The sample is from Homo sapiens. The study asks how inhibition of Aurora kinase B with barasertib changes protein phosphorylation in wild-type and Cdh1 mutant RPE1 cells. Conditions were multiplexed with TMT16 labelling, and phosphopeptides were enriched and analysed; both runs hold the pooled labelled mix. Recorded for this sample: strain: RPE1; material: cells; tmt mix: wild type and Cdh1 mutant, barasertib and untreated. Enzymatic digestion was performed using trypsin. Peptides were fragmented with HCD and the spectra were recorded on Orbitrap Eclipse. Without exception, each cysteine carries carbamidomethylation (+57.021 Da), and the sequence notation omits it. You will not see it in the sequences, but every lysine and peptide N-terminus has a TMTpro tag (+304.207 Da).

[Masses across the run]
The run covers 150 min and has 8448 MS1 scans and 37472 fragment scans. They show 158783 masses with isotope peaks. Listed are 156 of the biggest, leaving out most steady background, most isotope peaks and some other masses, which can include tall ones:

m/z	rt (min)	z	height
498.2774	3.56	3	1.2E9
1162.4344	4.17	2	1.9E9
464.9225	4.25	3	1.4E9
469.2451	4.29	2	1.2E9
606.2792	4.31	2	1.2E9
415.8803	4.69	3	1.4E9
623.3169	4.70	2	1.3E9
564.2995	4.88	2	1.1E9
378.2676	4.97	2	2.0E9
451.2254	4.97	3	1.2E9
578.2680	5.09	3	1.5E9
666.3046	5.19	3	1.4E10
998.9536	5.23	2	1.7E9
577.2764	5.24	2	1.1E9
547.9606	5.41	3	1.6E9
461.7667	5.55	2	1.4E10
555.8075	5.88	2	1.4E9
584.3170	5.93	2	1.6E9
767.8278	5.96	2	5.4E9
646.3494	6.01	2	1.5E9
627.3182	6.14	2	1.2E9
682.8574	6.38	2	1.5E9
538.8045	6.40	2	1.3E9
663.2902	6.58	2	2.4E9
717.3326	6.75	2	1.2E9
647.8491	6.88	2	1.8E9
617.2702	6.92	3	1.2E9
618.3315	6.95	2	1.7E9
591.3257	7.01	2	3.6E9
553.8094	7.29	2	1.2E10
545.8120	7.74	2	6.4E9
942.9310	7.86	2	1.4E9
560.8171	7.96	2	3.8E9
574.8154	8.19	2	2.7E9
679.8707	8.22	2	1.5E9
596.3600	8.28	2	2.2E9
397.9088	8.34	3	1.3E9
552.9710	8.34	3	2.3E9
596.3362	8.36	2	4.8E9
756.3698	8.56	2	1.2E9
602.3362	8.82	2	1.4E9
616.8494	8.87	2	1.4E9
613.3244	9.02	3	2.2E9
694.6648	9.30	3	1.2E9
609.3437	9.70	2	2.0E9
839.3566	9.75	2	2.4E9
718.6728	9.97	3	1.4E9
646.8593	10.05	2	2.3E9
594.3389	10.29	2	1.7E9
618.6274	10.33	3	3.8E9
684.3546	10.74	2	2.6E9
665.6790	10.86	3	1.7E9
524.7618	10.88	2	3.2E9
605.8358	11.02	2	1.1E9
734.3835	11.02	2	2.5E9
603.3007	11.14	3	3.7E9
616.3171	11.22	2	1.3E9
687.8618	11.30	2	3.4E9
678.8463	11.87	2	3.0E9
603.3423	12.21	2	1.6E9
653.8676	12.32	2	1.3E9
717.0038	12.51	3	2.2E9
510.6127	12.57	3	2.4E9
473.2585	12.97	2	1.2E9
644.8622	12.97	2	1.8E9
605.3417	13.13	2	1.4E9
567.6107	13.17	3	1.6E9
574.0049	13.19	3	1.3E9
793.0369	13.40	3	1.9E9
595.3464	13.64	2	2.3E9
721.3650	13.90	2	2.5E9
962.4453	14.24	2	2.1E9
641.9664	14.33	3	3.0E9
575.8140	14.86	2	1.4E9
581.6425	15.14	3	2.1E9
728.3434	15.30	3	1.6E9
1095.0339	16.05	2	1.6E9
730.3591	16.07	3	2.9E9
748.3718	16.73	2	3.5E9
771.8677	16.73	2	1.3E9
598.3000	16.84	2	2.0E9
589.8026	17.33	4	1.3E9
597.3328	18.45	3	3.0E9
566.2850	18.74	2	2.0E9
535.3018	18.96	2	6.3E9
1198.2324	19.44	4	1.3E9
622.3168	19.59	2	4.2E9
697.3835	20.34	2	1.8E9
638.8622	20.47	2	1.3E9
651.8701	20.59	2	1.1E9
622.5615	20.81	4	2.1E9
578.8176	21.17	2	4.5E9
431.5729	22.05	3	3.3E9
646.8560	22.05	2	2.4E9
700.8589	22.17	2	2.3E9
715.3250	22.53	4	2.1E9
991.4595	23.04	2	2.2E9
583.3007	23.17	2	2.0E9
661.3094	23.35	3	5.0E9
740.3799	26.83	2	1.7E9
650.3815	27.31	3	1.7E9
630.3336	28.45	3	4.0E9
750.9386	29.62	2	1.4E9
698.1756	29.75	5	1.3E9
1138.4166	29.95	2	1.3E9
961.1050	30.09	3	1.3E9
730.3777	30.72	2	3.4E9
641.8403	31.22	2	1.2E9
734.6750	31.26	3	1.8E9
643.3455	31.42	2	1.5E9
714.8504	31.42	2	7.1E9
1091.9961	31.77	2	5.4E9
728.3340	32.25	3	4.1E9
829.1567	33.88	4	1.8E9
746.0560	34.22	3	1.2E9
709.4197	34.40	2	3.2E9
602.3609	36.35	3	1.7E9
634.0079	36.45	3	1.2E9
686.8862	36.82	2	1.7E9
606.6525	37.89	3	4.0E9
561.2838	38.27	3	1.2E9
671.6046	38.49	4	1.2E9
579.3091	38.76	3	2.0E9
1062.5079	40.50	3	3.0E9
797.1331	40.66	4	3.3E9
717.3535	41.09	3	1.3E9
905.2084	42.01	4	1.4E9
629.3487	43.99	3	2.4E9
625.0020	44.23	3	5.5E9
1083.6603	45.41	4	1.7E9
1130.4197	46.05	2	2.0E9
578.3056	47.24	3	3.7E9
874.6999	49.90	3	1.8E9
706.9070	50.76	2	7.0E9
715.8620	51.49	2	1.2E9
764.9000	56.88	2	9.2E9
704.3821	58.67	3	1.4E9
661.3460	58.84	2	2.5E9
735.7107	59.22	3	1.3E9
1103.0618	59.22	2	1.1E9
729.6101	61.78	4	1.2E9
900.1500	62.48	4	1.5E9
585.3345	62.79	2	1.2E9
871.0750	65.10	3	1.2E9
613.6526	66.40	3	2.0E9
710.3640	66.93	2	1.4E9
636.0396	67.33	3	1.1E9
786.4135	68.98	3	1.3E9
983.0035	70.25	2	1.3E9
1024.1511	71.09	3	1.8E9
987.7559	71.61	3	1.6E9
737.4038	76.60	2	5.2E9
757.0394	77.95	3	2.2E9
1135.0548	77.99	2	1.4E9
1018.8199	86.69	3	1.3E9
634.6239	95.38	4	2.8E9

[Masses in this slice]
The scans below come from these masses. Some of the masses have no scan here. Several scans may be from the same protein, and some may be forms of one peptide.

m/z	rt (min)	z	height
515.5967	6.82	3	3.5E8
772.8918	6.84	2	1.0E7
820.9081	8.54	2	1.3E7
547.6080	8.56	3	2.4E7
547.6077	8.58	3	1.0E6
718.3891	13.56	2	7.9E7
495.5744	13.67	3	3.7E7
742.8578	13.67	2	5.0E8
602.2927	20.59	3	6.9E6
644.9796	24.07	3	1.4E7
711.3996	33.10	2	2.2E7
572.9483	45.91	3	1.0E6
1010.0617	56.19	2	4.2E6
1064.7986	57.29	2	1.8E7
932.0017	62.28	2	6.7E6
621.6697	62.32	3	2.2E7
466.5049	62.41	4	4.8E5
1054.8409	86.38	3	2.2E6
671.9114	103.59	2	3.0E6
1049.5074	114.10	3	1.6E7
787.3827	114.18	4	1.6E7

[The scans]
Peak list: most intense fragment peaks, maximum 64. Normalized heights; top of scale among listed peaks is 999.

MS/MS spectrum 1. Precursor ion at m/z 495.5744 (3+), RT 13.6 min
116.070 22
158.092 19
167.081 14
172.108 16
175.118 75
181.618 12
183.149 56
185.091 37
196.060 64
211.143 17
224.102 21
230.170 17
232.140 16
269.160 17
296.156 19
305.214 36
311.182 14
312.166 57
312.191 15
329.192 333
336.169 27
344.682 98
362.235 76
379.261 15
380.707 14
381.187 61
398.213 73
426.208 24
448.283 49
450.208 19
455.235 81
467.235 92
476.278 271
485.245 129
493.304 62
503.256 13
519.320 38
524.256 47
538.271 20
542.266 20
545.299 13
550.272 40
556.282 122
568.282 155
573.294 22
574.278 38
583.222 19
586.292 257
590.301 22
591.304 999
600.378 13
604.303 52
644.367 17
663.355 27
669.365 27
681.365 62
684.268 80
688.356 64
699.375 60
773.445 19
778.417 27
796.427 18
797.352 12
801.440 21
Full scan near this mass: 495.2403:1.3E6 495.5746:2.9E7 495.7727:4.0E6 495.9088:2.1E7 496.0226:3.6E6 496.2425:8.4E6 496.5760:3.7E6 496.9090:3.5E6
Ranked matches:
#1 GNDPLTSS[+79.9663]PGR, probability 0.95
From: DNA replication licensing factor MCM2 (MCM2, P49736)
What each peak is: 175.118 -> y1, 232.140 -> y2, 329.192 -> y3, 583.222 -> y5, 684.268 -> y6, 797.352 -> y7, 362.235 -> b1, 476.278 -> b2, 591.304 -> b3, 688.356 -> b4, 801.440 -> b5, 158.092 -> y1-NH3, 311.182 -> y3-H2O, 312.166 -> y3-NH3, 398.213 -> y4-H3PO4, 485.245 -> y5-H3PO4, 586.292 -> y6-H3PO4, 699.375 -> y7-H3PO4, 796.427 -> y8-H3PO4, 573.294 -> b3-H2O, 574.278 -> b3-NH3, 448.283 -> a2, 773.445 -> a5, 183.149 -> int(PL-CO), 211.143 -> int(PL), 312.191 -> int(PLT), 305.214 -> intact tag

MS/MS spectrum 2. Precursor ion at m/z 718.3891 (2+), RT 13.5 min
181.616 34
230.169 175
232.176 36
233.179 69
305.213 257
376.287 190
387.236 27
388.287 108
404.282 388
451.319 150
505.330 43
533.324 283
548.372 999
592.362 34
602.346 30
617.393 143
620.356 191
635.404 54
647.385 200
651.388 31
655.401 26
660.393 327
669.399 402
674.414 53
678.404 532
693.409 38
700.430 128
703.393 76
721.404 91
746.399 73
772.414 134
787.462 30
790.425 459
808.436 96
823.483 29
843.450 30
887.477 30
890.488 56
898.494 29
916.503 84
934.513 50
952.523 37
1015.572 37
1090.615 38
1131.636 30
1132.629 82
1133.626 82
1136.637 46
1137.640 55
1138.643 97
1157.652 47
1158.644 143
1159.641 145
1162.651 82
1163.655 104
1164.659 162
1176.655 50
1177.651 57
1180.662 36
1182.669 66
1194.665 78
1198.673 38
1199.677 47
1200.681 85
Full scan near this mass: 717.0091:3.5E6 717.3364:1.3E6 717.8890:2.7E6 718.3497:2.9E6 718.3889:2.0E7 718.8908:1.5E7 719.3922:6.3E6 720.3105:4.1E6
Ranked matches:
#1 VESTS[+79.9663]PK, probability 0.95
#2 VEST[+79.9663]SPK, probability 0.05
Too few site-determining ions to place the modification firmly.
From: Lysine-specific demethylase 5C (KDM5C, P41229)
What each peak is, taking the likeliest candidate: 451.319 -> y1, 548.372 -> y2, 404.282 -> b1, 533.324 -> b2, 620.356 -> b3, 721.404 -> b4, 617.393 -> y3-H3PO4, 934.513 -> y6-H3PO4, 602.346 -> b3-H2O, 703.393 -> b4-H2O, 790.425 -> b5-H3PO4, 887.477 -> b6-H3PO4, 376.287 -> a1, 505.330 -> a2, 592.362 -> a3, 693.409 -> a4, 669.399 -> prec-H3PO4 2+, 305.213 -> intact tag

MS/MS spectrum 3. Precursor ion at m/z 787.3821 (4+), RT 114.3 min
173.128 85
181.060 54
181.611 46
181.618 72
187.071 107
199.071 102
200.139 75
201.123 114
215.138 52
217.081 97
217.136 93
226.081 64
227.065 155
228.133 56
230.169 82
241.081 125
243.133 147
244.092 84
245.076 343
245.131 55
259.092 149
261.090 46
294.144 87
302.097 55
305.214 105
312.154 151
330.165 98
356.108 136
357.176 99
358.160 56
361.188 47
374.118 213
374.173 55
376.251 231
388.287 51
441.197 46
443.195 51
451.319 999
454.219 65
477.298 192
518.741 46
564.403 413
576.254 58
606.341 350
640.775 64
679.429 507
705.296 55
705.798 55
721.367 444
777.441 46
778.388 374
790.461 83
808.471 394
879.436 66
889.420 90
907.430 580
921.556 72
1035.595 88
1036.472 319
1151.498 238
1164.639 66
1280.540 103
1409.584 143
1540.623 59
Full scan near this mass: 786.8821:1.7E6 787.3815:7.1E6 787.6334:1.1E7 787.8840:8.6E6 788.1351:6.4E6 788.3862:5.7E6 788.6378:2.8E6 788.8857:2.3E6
Ranked matches:
#1 ATEDGEEDEEMIESIENLEDLK, probability 0.99
From: DNA replication licensing factor MCM2 (MCM2, P49736)
What each peak is: 451.319 -> y1, 564.403 -> y2, 679.429 -> y3, 808.471 -> y4, 921.556 -> y5, 1035.595 -> y6, 1164.639 -> y7, 376.251 -> b1, 477.298 -> b2, 606.341 -> b3, 721.367 -> b4, 778.388 -> b5, 907.430 -> b6, 1036.472 -> b7, 1151.498 -> b8, 1280.540 -> b9, 1409.584 -> b10, 1540.623 -> b11, 790.461 -> y4-H2O, 889.420 -> b6-H2O, 879.436 -> a6, 173.128 -> int(SI-CO), 187.071 -> int(GE), 199.071 -> int(ES-H2O), 200.139 -> int(NL-CO), 201.123 -> int(SI), 215.138 -> int(IE-CO), 217.081 -> int(ES), 217.136 -> int(MI-CO), 226.081 -> int(EN-H2O), 227.065 -> int(ED-H2O), 228.133 -> int(NL), 241.081 -> int(EE-H2O), 243.133 -> int(IE), 244.092 -> int(EN), 245.076 -> int(ED), 245.131 -> int(MI), 259.092 -> int(EE), 261.090 -> int(EM), 302.097 -> int(EDG), 312.154 -> int(IES-H2O), 330.165 -> int(IES), 356.108 -> int(EED-H2O), 357.176 -> int(IEN), 358.160 -> int(LED), 374.118 -> int(EED), 374.173 -> int(EMI), 305.214 -> intact tag

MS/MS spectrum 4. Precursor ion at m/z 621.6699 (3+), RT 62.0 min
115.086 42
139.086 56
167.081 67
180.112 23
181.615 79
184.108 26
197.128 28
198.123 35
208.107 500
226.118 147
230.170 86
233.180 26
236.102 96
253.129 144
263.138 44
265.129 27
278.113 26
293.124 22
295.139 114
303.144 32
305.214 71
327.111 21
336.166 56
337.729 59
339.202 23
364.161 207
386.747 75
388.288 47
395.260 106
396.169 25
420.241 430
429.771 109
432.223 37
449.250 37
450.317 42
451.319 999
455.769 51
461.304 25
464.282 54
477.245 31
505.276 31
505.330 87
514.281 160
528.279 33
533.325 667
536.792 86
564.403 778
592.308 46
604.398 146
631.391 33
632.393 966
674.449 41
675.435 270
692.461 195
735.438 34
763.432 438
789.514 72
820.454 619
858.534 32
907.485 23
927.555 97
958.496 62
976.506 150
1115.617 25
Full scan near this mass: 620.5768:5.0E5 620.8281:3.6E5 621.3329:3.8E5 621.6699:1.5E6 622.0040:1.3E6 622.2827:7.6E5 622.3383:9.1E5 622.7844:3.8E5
Ranked matches:
#1 DLVMGSS[+79.9663]PQLK, probability 0.99
From: Ankyrin repeat domain-containing protein SOWAHC (SOWAHC, Q53LP3)
What each peak is: 451.319 -> y1, 564.403 -> y2, 692.461 -> y3, 789.514 -> y4, 395.260 -> y4 2+, 420.241 -> b1, 533.325 -> b2, 632.393 -> b3, 763.432 -> b4, 820.454 -> b5, 907.485 -> b6, 674.449 -> y3-H2O, 675.435 -> y3-NH3, 386.747 -> y4-NH3 2+, 858.534 -> y5-H3PO4, 429.771 -> y5-H3PO4 2+, 976.506 -> b7-H3PO4, 505.330 -> a2, 604.398 -> a3, 735.438 -> a4, 198.123 -> int(PQ-CO), 226.118 -> int(PQ), 339.202 -> int(PQL), 305.214 -> intact tag

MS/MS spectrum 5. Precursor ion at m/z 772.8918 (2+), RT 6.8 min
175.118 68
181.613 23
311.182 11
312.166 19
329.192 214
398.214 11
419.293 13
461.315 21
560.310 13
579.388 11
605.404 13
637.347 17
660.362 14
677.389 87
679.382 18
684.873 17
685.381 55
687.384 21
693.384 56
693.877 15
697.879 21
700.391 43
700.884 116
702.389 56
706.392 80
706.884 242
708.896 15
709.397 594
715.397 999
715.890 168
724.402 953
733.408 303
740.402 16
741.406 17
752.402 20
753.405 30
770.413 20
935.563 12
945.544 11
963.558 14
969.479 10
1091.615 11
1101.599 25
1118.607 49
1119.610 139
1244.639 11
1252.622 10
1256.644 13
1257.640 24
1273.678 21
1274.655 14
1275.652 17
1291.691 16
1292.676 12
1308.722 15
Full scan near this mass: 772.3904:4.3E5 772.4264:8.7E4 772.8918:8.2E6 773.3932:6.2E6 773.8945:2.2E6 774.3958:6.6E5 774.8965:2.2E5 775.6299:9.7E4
Ranked matches:
#1 RTDALTSS[+79.9663]PGR, probability 0.85
#2 another sequence or form, probability 0.15
From: DNA replication licensing factor MCM2 (MCM2, P49736)
What each peak is: 175.118 -> y1, 329.192 -> y3, 461.315 -> b1, 677.389 -> b3, 311.182 -> y3-H2O, 312.166 -> y3-NH3, 398.214 -> y4-H3PO4, 770.413 -> y8-H3PO4, 660.362 -> b3-NH3, 945.544 -> b6-NH3, 1118.607 -> b8-H3PO4

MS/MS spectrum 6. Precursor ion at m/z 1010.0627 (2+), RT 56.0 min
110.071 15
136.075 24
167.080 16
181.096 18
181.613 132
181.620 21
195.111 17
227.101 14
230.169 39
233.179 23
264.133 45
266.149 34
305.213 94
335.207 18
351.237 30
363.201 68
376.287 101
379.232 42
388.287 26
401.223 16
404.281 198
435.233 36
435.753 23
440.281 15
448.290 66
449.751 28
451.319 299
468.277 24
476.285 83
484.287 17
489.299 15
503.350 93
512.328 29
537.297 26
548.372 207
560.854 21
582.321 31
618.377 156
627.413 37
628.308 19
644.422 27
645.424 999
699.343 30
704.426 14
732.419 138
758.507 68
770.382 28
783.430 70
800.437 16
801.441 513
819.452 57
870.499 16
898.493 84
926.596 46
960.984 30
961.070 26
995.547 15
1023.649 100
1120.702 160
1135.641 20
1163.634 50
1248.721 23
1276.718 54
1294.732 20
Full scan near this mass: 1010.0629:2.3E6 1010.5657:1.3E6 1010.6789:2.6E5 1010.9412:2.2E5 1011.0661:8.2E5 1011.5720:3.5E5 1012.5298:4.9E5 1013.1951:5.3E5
Ranked matches:
#1 VVDNS[+79.9663]PPPALPPK, probability 0.99
From: Isoform 4 of Rap guanine nucleotide exchange factor 1 (RAPGEF1, Q13905-4) (or a close relative)
What each peak is: 451.319 -> y1, 548.372 -> y2, 645.424 -> y3, 758.507 -> y4, 926.596 -> y6, 1023.649 -> y7, 512.328 -> y7 2+, 1120.702 -> y8, 560.854 -> y8 2+, 404.281 -> b1, 503.350 -> b2, 618.377 -> b3, 732.419 -> b4, 627.413 -> y3-H2O, 801.441 -> b5-H3PO4, 898.493 -> b6-H3PO4, 995.547 -> b7-H3PO4, 1163.634 -> b9-H3PO4, 1276.718 -> b10-H3PO4, 376.287 -> a1, 704.426 -> a4, 961.070 -> prec-H3PO4 2+, 195.111 -> int(PP), 266.149 -> int(PPA), 363.201 -> int(PPPA), 379.232 -> int(PPAL), 476.285 -> int(PPPAL), 305.213 -> intact tag

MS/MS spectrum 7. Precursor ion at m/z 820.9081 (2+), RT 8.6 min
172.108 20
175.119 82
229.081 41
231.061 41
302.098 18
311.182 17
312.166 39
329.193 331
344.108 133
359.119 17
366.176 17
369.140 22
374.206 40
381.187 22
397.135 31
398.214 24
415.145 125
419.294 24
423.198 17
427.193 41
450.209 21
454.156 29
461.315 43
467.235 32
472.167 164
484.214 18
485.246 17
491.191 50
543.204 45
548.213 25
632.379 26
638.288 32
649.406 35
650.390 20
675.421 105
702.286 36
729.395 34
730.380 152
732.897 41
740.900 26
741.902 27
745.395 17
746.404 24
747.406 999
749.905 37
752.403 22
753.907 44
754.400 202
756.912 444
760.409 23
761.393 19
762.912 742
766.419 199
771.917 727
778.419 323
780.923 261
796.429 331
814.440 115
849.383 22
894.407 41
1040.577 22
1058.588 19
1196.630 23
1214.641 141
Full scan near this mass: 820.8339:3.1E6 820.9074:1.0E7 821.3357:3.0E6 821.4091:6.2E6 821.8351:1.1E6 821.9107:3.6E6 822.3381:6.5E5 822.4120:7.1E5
Against scan 1, the neutral mass is about 156.10 Da heavier. Shared peaks include that scan's y1 and y3. Moved by the same mass: that scan's b2 to 632.379 (b3 here), b3 to 747.406 (b4 here).
Ranked matches:
#1 RGNDPLTSS[+79.9663]PGR, probability 0.95
From: DNA replication licensing factor MCM2 (MCM2, P49736)
What each peak is: 175.119 -> y1, 329.193 -> y3, 894.407 -> y8, 461.315 -> b1, 632.379 -> b3, 747.406 -> b4, 1058.588 -> b7, 311.182 -> y3-H2O, 312.166 -> y3-NH3, 398.214 -> y4-H3PO4, 485.246 -> y5-H3PO4, 796.429 -> y8-H3PO4, 729.395 -> b4-H2O, 730.380 -> b4-NH3, 1040.577 -> b7-H2O, 1214.641 -> b9-H3PO4, 771.917 -> prec-H3PO4 2+

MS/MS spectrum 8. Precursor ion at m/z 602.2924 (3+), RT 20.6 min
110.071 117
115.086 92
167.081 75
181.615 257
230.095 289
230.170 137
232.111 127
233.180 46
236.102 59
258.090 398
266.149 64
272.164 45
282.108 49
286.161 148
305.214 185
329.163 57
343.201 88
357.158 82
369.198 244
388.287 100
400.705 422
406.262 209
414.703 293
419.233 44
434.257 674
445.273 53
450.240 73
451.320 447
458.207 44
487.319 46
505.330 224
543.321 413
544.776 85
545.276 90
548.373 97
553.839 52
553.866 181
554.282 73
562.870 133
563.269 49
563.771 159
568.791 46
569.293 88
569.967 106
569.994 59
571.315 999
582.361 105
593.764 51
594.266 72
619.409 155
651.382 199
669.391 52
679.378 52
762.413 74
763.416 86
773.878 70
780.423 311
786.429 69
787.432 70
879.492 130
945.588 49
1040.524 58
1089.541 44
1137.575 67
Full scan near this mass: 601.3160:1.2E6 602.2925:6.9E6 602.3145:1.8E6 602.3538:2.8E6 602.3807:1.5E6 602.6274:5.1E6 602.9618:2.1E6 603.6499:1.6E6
Ranked matches:
#1 EHPCVES[+79.9663]MK, probability 0.99
From: TGF-beta receptor type-2 (TGFBR2, P37173)
What each peak is: 451.320 -> y1, 582.361 -> y2, 434.257 -> b1, 571.315 -> b2, 286.161 -> b2 2+, 414.703 -> b4 2+, 651.382 -> y3-H3PO4, 780.423 -> y4-H3PO4, 879.492 -> y5-H3PO4, 568.791 -> y7-H3PO4 2+, 563.269 -> b7-H3PO4 2+, 406.262 -> a1, 543.321 -> a2, 230.095 -> int(PC-CO), 258.090 -> int(PC), 357.158 -> int(PCV), 110.071 -> Imm-H, 305.214 -> intact tag

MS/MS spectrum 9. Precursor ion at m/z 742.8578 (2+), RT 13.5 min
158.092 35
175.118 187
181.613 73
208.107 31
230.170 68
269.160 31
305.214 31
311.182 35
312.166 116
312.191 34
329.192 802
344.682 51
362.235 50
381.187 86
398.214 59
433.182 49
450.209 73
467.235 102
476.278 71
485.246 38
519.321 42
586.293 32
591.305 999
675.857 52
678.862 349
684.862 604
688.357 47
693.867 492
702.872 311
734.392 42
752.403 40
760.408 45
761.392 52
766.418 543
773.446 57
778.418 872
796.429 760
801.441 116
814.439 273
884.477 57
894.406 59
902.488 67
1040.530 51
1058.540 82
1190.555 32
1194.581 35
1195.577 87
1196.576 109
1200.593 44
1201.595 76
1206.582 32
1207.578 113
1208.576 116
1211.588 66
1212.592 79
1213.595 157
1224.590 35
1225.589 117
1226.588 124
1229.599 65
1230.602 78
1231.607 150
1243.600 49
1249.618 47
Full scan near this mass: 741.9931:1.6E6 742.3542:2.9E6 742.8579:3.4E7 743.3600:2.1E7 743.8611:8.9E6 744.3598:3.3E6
Same neutral mass as scan 1, in a different charge state and at about the same time. The peaks in common include that scan's b1, b2, b3, b4, b5, y1 and y3.
Ranked matches:
#1 GNDPLTSS[+79.9663]PGR, probability 0.98
From: DNA replication licensing factor MCM2 (MCM2, P49736)
What each peak is: 175.118 -> y1, 329.192 -> y3, 894.406 -> y8, 362.235 -> b1, 476.278 -> b2, 591.305 -> b3, 688.357 -> b4, 801.441 -> b5, 902.488 -> b6, 158.092 -> y1-NH3, 311.182 -> y3-H2O, 312.166 -> y3-NH3, 398.214 -> y4-H3PO4, 485.246 -> y5-H3PO4, 586.293 -> y6-H3PO4, 796.429 -> y8-H3PO4, 884.477 -> b6-H2O, 1058.540 -> b8-H3PO4, 773.446 -> a5, 693.867 -> prec-H3PO4 2+, 312.191 -> int(PLT), 305.214 -> intact tag

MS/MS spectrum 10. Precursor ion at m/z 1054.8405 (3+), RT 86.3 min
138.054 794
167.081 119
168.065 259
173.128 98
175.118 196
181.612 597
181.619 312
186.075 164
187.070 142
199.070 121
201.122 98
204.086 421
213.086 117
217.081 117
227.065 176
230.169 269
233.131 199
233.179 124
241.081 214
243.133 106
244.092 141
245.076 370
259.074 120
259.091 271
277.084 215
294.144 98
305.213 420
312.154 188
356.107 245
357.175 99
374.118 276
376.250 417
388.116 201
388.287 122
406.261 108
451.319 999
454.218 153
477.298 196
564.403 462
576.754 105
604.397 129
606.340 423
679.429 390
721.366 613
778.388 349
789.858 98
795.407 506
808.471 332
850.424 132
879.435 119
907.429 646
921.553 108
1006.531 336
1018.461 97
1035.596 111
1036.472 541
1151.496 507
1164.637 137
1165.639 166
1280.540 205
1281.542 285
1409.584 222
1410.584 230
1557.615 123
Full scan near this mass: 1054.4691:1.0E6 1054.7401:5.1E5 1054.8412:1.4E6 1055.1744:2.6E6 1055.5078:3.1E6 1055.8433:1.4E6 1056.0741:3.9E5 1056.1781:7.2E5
Relative to scan 3, this peptide measures about 16.00 Da heavier. Shared peaks include scan 3's b10, y1, y2, y3, y4, y5, y6 and y7.
Ranked matches:
#1 ATEDGEEDEEM[+15.9949]IESIENLEDLK, probability 0.99
From: DNA replication licensing factor MCM2 (MCM2, P49736)
What each peak is: 451.319 -> y1, 564.403 -> y2, 679.429 -> y3, 808.471 -> y4, 921.553 -> y5, 1035.596 -> y6, 1164.637 -> y7, 376.250 -> b1, 477.298 -> b2, 606.340 -> b3, 721.366 -> b4, 778.388 -> b5, 907.429 -> b6, 1036.472 -> b7, 1151.496 -> b8, 1280.540 -> b9, 1409.584 -> b10, 1018.461 -> b7-H2O, 879.435 -> a6, 173.128 -> int(SI-CO), 187.070 -> int(GE), 199.070 -> int(ES-H2O), 201.122 -> int(SI), 217.081 -> int(ES), 227.065 -> int(ED-H2O), 241.081 -> int(EE-H2O), 243.133 -> int(IE), 244.092 -> int(EN), 245.076 -> int(ED), 259.074 -> int(EM[+15.9949]-H2O), 259.091 -> int(EE), 277.084 -> int(EM[+15.9949]), 356.107 -> int(EED-H2O), 357.175 -> int(IEN), 374.118 -> int(EED), 305.213 -> intact tag, 1165.639 -> y7 13C, 1281.542 -> b9 13C, 1410.584 -> b10 13C

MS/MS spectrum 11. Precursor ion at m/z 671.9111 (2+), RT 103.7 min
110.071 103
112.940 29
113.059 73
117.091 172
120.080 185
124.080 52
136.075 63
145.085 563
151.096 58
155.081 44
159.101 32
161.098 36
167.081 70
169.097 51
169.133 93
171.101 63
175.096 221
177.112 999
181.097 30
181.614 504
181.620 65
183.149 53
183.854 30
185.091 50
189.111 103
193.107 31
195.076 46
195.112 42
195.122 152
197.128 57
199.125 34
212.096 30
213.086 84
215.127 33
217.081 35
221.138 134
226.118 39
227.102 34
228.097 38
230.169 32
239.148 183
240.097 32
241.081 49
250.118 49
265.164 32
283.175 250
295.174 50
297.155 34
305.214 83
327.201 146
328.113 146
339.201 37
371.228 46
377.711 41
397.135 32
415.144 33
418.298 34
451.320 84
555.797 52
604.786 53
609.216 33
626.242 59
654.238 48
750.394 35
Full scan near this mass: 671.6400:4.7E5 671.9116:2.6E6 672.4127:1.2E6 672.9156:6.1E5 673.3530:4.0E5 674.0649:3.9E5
Ranked matches: unassigned

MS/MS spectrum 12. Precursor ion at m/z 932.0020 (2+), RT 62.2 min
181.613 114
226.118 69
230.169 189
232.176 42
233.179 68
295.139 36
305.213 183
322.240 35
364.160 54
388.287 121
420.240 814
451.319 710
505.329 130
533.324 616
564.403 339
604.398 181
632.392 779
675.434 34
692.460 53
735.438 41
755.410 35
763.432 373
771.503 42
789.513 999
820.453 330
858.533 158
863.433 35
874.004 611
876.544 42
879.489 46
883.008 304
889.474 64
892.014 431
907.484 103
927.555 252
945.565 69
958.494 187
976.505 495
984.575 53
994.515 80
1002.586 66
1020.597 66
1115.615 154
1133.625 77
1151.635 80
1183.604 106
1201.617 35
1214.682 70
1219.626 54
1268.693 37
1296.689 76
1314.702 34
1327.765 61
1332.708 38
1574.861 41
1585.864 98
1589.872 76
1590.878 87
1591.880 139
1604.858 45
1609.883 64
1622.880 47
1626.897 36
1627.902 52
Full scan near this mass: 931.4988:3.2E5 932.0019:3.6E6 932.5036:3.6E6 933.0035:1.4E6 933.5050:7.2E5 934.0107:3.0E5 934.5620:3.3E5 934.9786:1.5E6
The same neutral mass as scan 4, at another charge and at about the same time. Shared peaks include that scan's b3, b4, b5, b6, y1, y2, y3 and y4.
Ranked matches:
#1 DLVMGSS[+79.9663]PQLK, probability 0.90
#2 DLVMGS[+79.9663]SPQLK, probability 0.05
Too few site-determining ions to place the modification firmly.
From: Ankyrin repeat domain-containing protein SOWAHC (SOWAHC, Q53LP3)
What each peak is, taking the likeliest candidate: 451.319 -> y1, 564.403 -> y2, 692.460 -> y3, 789.513 -> y4, 420.240 -> b1, 533.324 -> b2, 632.392 -> b3, 763.432 -> b4, 820.453 -> b5, 907.484 -> b6, 675.434 -> y3-NH3, 771.503 -> y4-H2O, 858.533 -> y5-H3PO4, 945.565 -> y6-H3PO4, 1002.586 -> y7-H3PO4, 1133.625 -> y8-H3PO4, 889.474 -> b6-H2O, 976.505 -> b7-H3PO4, 1201.617 -> b9-H3PO4, 1314.702 -> b10-H3PO4, 505.329 -> a2, 604.398 -> a3, 735.438 -> a4, 879.489 -> a6, 883.008 -> prec-H3PO4 2+, 226.118 -> int(PQ), 305.213 -> intact tag

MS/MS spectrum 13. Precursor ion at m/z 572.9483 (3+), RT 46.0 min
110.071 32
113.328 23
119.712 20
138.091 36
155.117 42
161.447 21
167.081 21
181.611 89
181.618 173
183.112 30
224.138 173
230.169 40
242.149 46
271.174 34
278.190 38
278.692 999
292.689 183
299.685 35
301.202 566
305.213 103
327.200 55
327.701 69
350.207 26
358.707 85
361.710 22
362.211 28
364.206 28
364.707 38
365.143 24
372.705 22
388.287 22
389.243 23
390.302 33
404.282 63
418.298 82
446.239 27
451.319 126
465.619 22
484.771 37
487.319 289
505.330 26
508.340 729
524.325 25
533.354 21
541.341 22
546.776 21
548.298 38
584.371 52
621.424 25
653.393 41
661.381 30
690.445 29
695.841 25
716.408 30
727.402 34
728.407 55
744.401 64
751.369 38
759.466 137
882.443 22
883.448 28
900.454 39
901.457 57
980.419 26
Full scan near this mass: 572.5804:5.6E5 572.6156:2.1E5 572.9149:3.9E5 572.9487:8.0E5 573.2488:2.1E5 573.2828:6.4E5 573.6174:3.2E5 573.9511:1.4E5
Ranked matches:
#1 LS[+79.9663]PCSS[+79.9663]IGK, probability 0.70
#2 LS[+79.9663]PCS[+79.9663]SIGK, probability 0.25
Too few site-determining ions to place the modification firmly.
From: Isoform 4 of Rap guanine nucleotide exchange factor 1 (RAPGEF1, Q13905-4) (or a close relative)
What each peak is, taking the likeliest candidate: 451.319 -> y1, 508.340 -> y2, 621.424 -> y3, 418.298 -> b1, 690.445 -> y4-H3PO4, 389.243 -> y5-H3PO4 2+, 487.319 -> b2-H3PO4, 584.371 -> b3-H3PO4, 744.401 -> b4-H3PO4, 390.302 -> a1, 305.213 -> intact tag

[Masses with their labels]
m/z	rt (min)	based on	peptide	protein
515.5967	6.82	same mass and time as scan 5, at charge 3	RTDALTSS[+79.9663]PGR	MCM2
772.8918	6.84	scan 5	RTDALTSS[+79.9663]PGR	MCM2
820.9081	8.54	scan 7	RGNDPLTSS[+79.9663]PGR	MCM2
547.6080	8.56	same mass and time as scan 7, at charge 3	RGNDPLTSS[+79.9663]PGR	MCM2
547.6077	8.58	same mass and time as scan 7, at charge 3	RGNDPLTSS[+79.9663]PGR	MCM2
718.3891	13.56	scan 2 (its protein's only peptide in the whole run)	VESTS[+79.9663]PK (site uncertain)	KDM5C (rests on one peptide)
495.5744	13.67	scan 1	GNDPLTSS[+79.9663]PGR	MCM2
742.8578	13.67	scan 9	GNDPLTSS[+79.9663]PGR	MCM2
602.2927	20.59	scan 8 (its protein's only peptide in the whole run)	EHPCVES[+79.9663]MK	TGFBR2 (rests on one peptide)
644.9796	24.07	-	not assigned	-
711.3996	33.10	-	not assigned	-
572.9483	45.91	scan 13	LS[+79.9663]PCSS[+79.9663]IGK (site uncertain)	RAPGEF1 (or a close relative)
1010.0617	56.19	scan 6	VVDNS[+79.9663]PPPALPPK	RAPGEF1 (or a close relative)
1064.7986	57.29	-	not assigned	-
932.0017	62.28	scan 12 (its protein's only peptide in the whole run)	DLVMGSS[+79.9663]PQLK (site uncertain)	SOWAHC (rests on one peptide)
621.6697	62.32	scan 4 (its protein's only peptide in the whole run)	DLVMGSS[+79.9663]PQLK	SOWAHC (rests on one peptide)
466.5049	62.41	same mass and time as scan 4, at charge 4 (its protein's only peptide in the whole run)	DLVMGSS[+79.9663]PQLK	SOWAHC (rests on one peptide)
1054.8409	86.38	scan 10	ATEDGEEDEEM[+15.9949]IESIENLEDLK	MCM2
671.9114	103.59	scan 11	not assigned	-
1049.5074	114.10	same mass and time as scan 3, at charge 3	ATEDGEEDEEMIESIENLEDLK	MCM2
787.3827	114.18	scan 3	ATEDGEEDEEMIESIENLEDLK	MCM2

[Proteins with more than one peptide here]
- Scans 1, 3, 5, 7, 9 and 10: 4 peptides of DNA replication licensing factor MCM2 (MCM2, P49736). These scans cover residues 19-30, 34-44 and 157-178 of its 904 residues.
- Scans 6 and 13: 2 peptides of Isoform 4 of Rap guanine nucleotide exchange factor 1 (RAPGEF1, Q13905-4). These scans cover residues 294-306 and 365-373 of its 1094 residues. Each could also come from a close relative.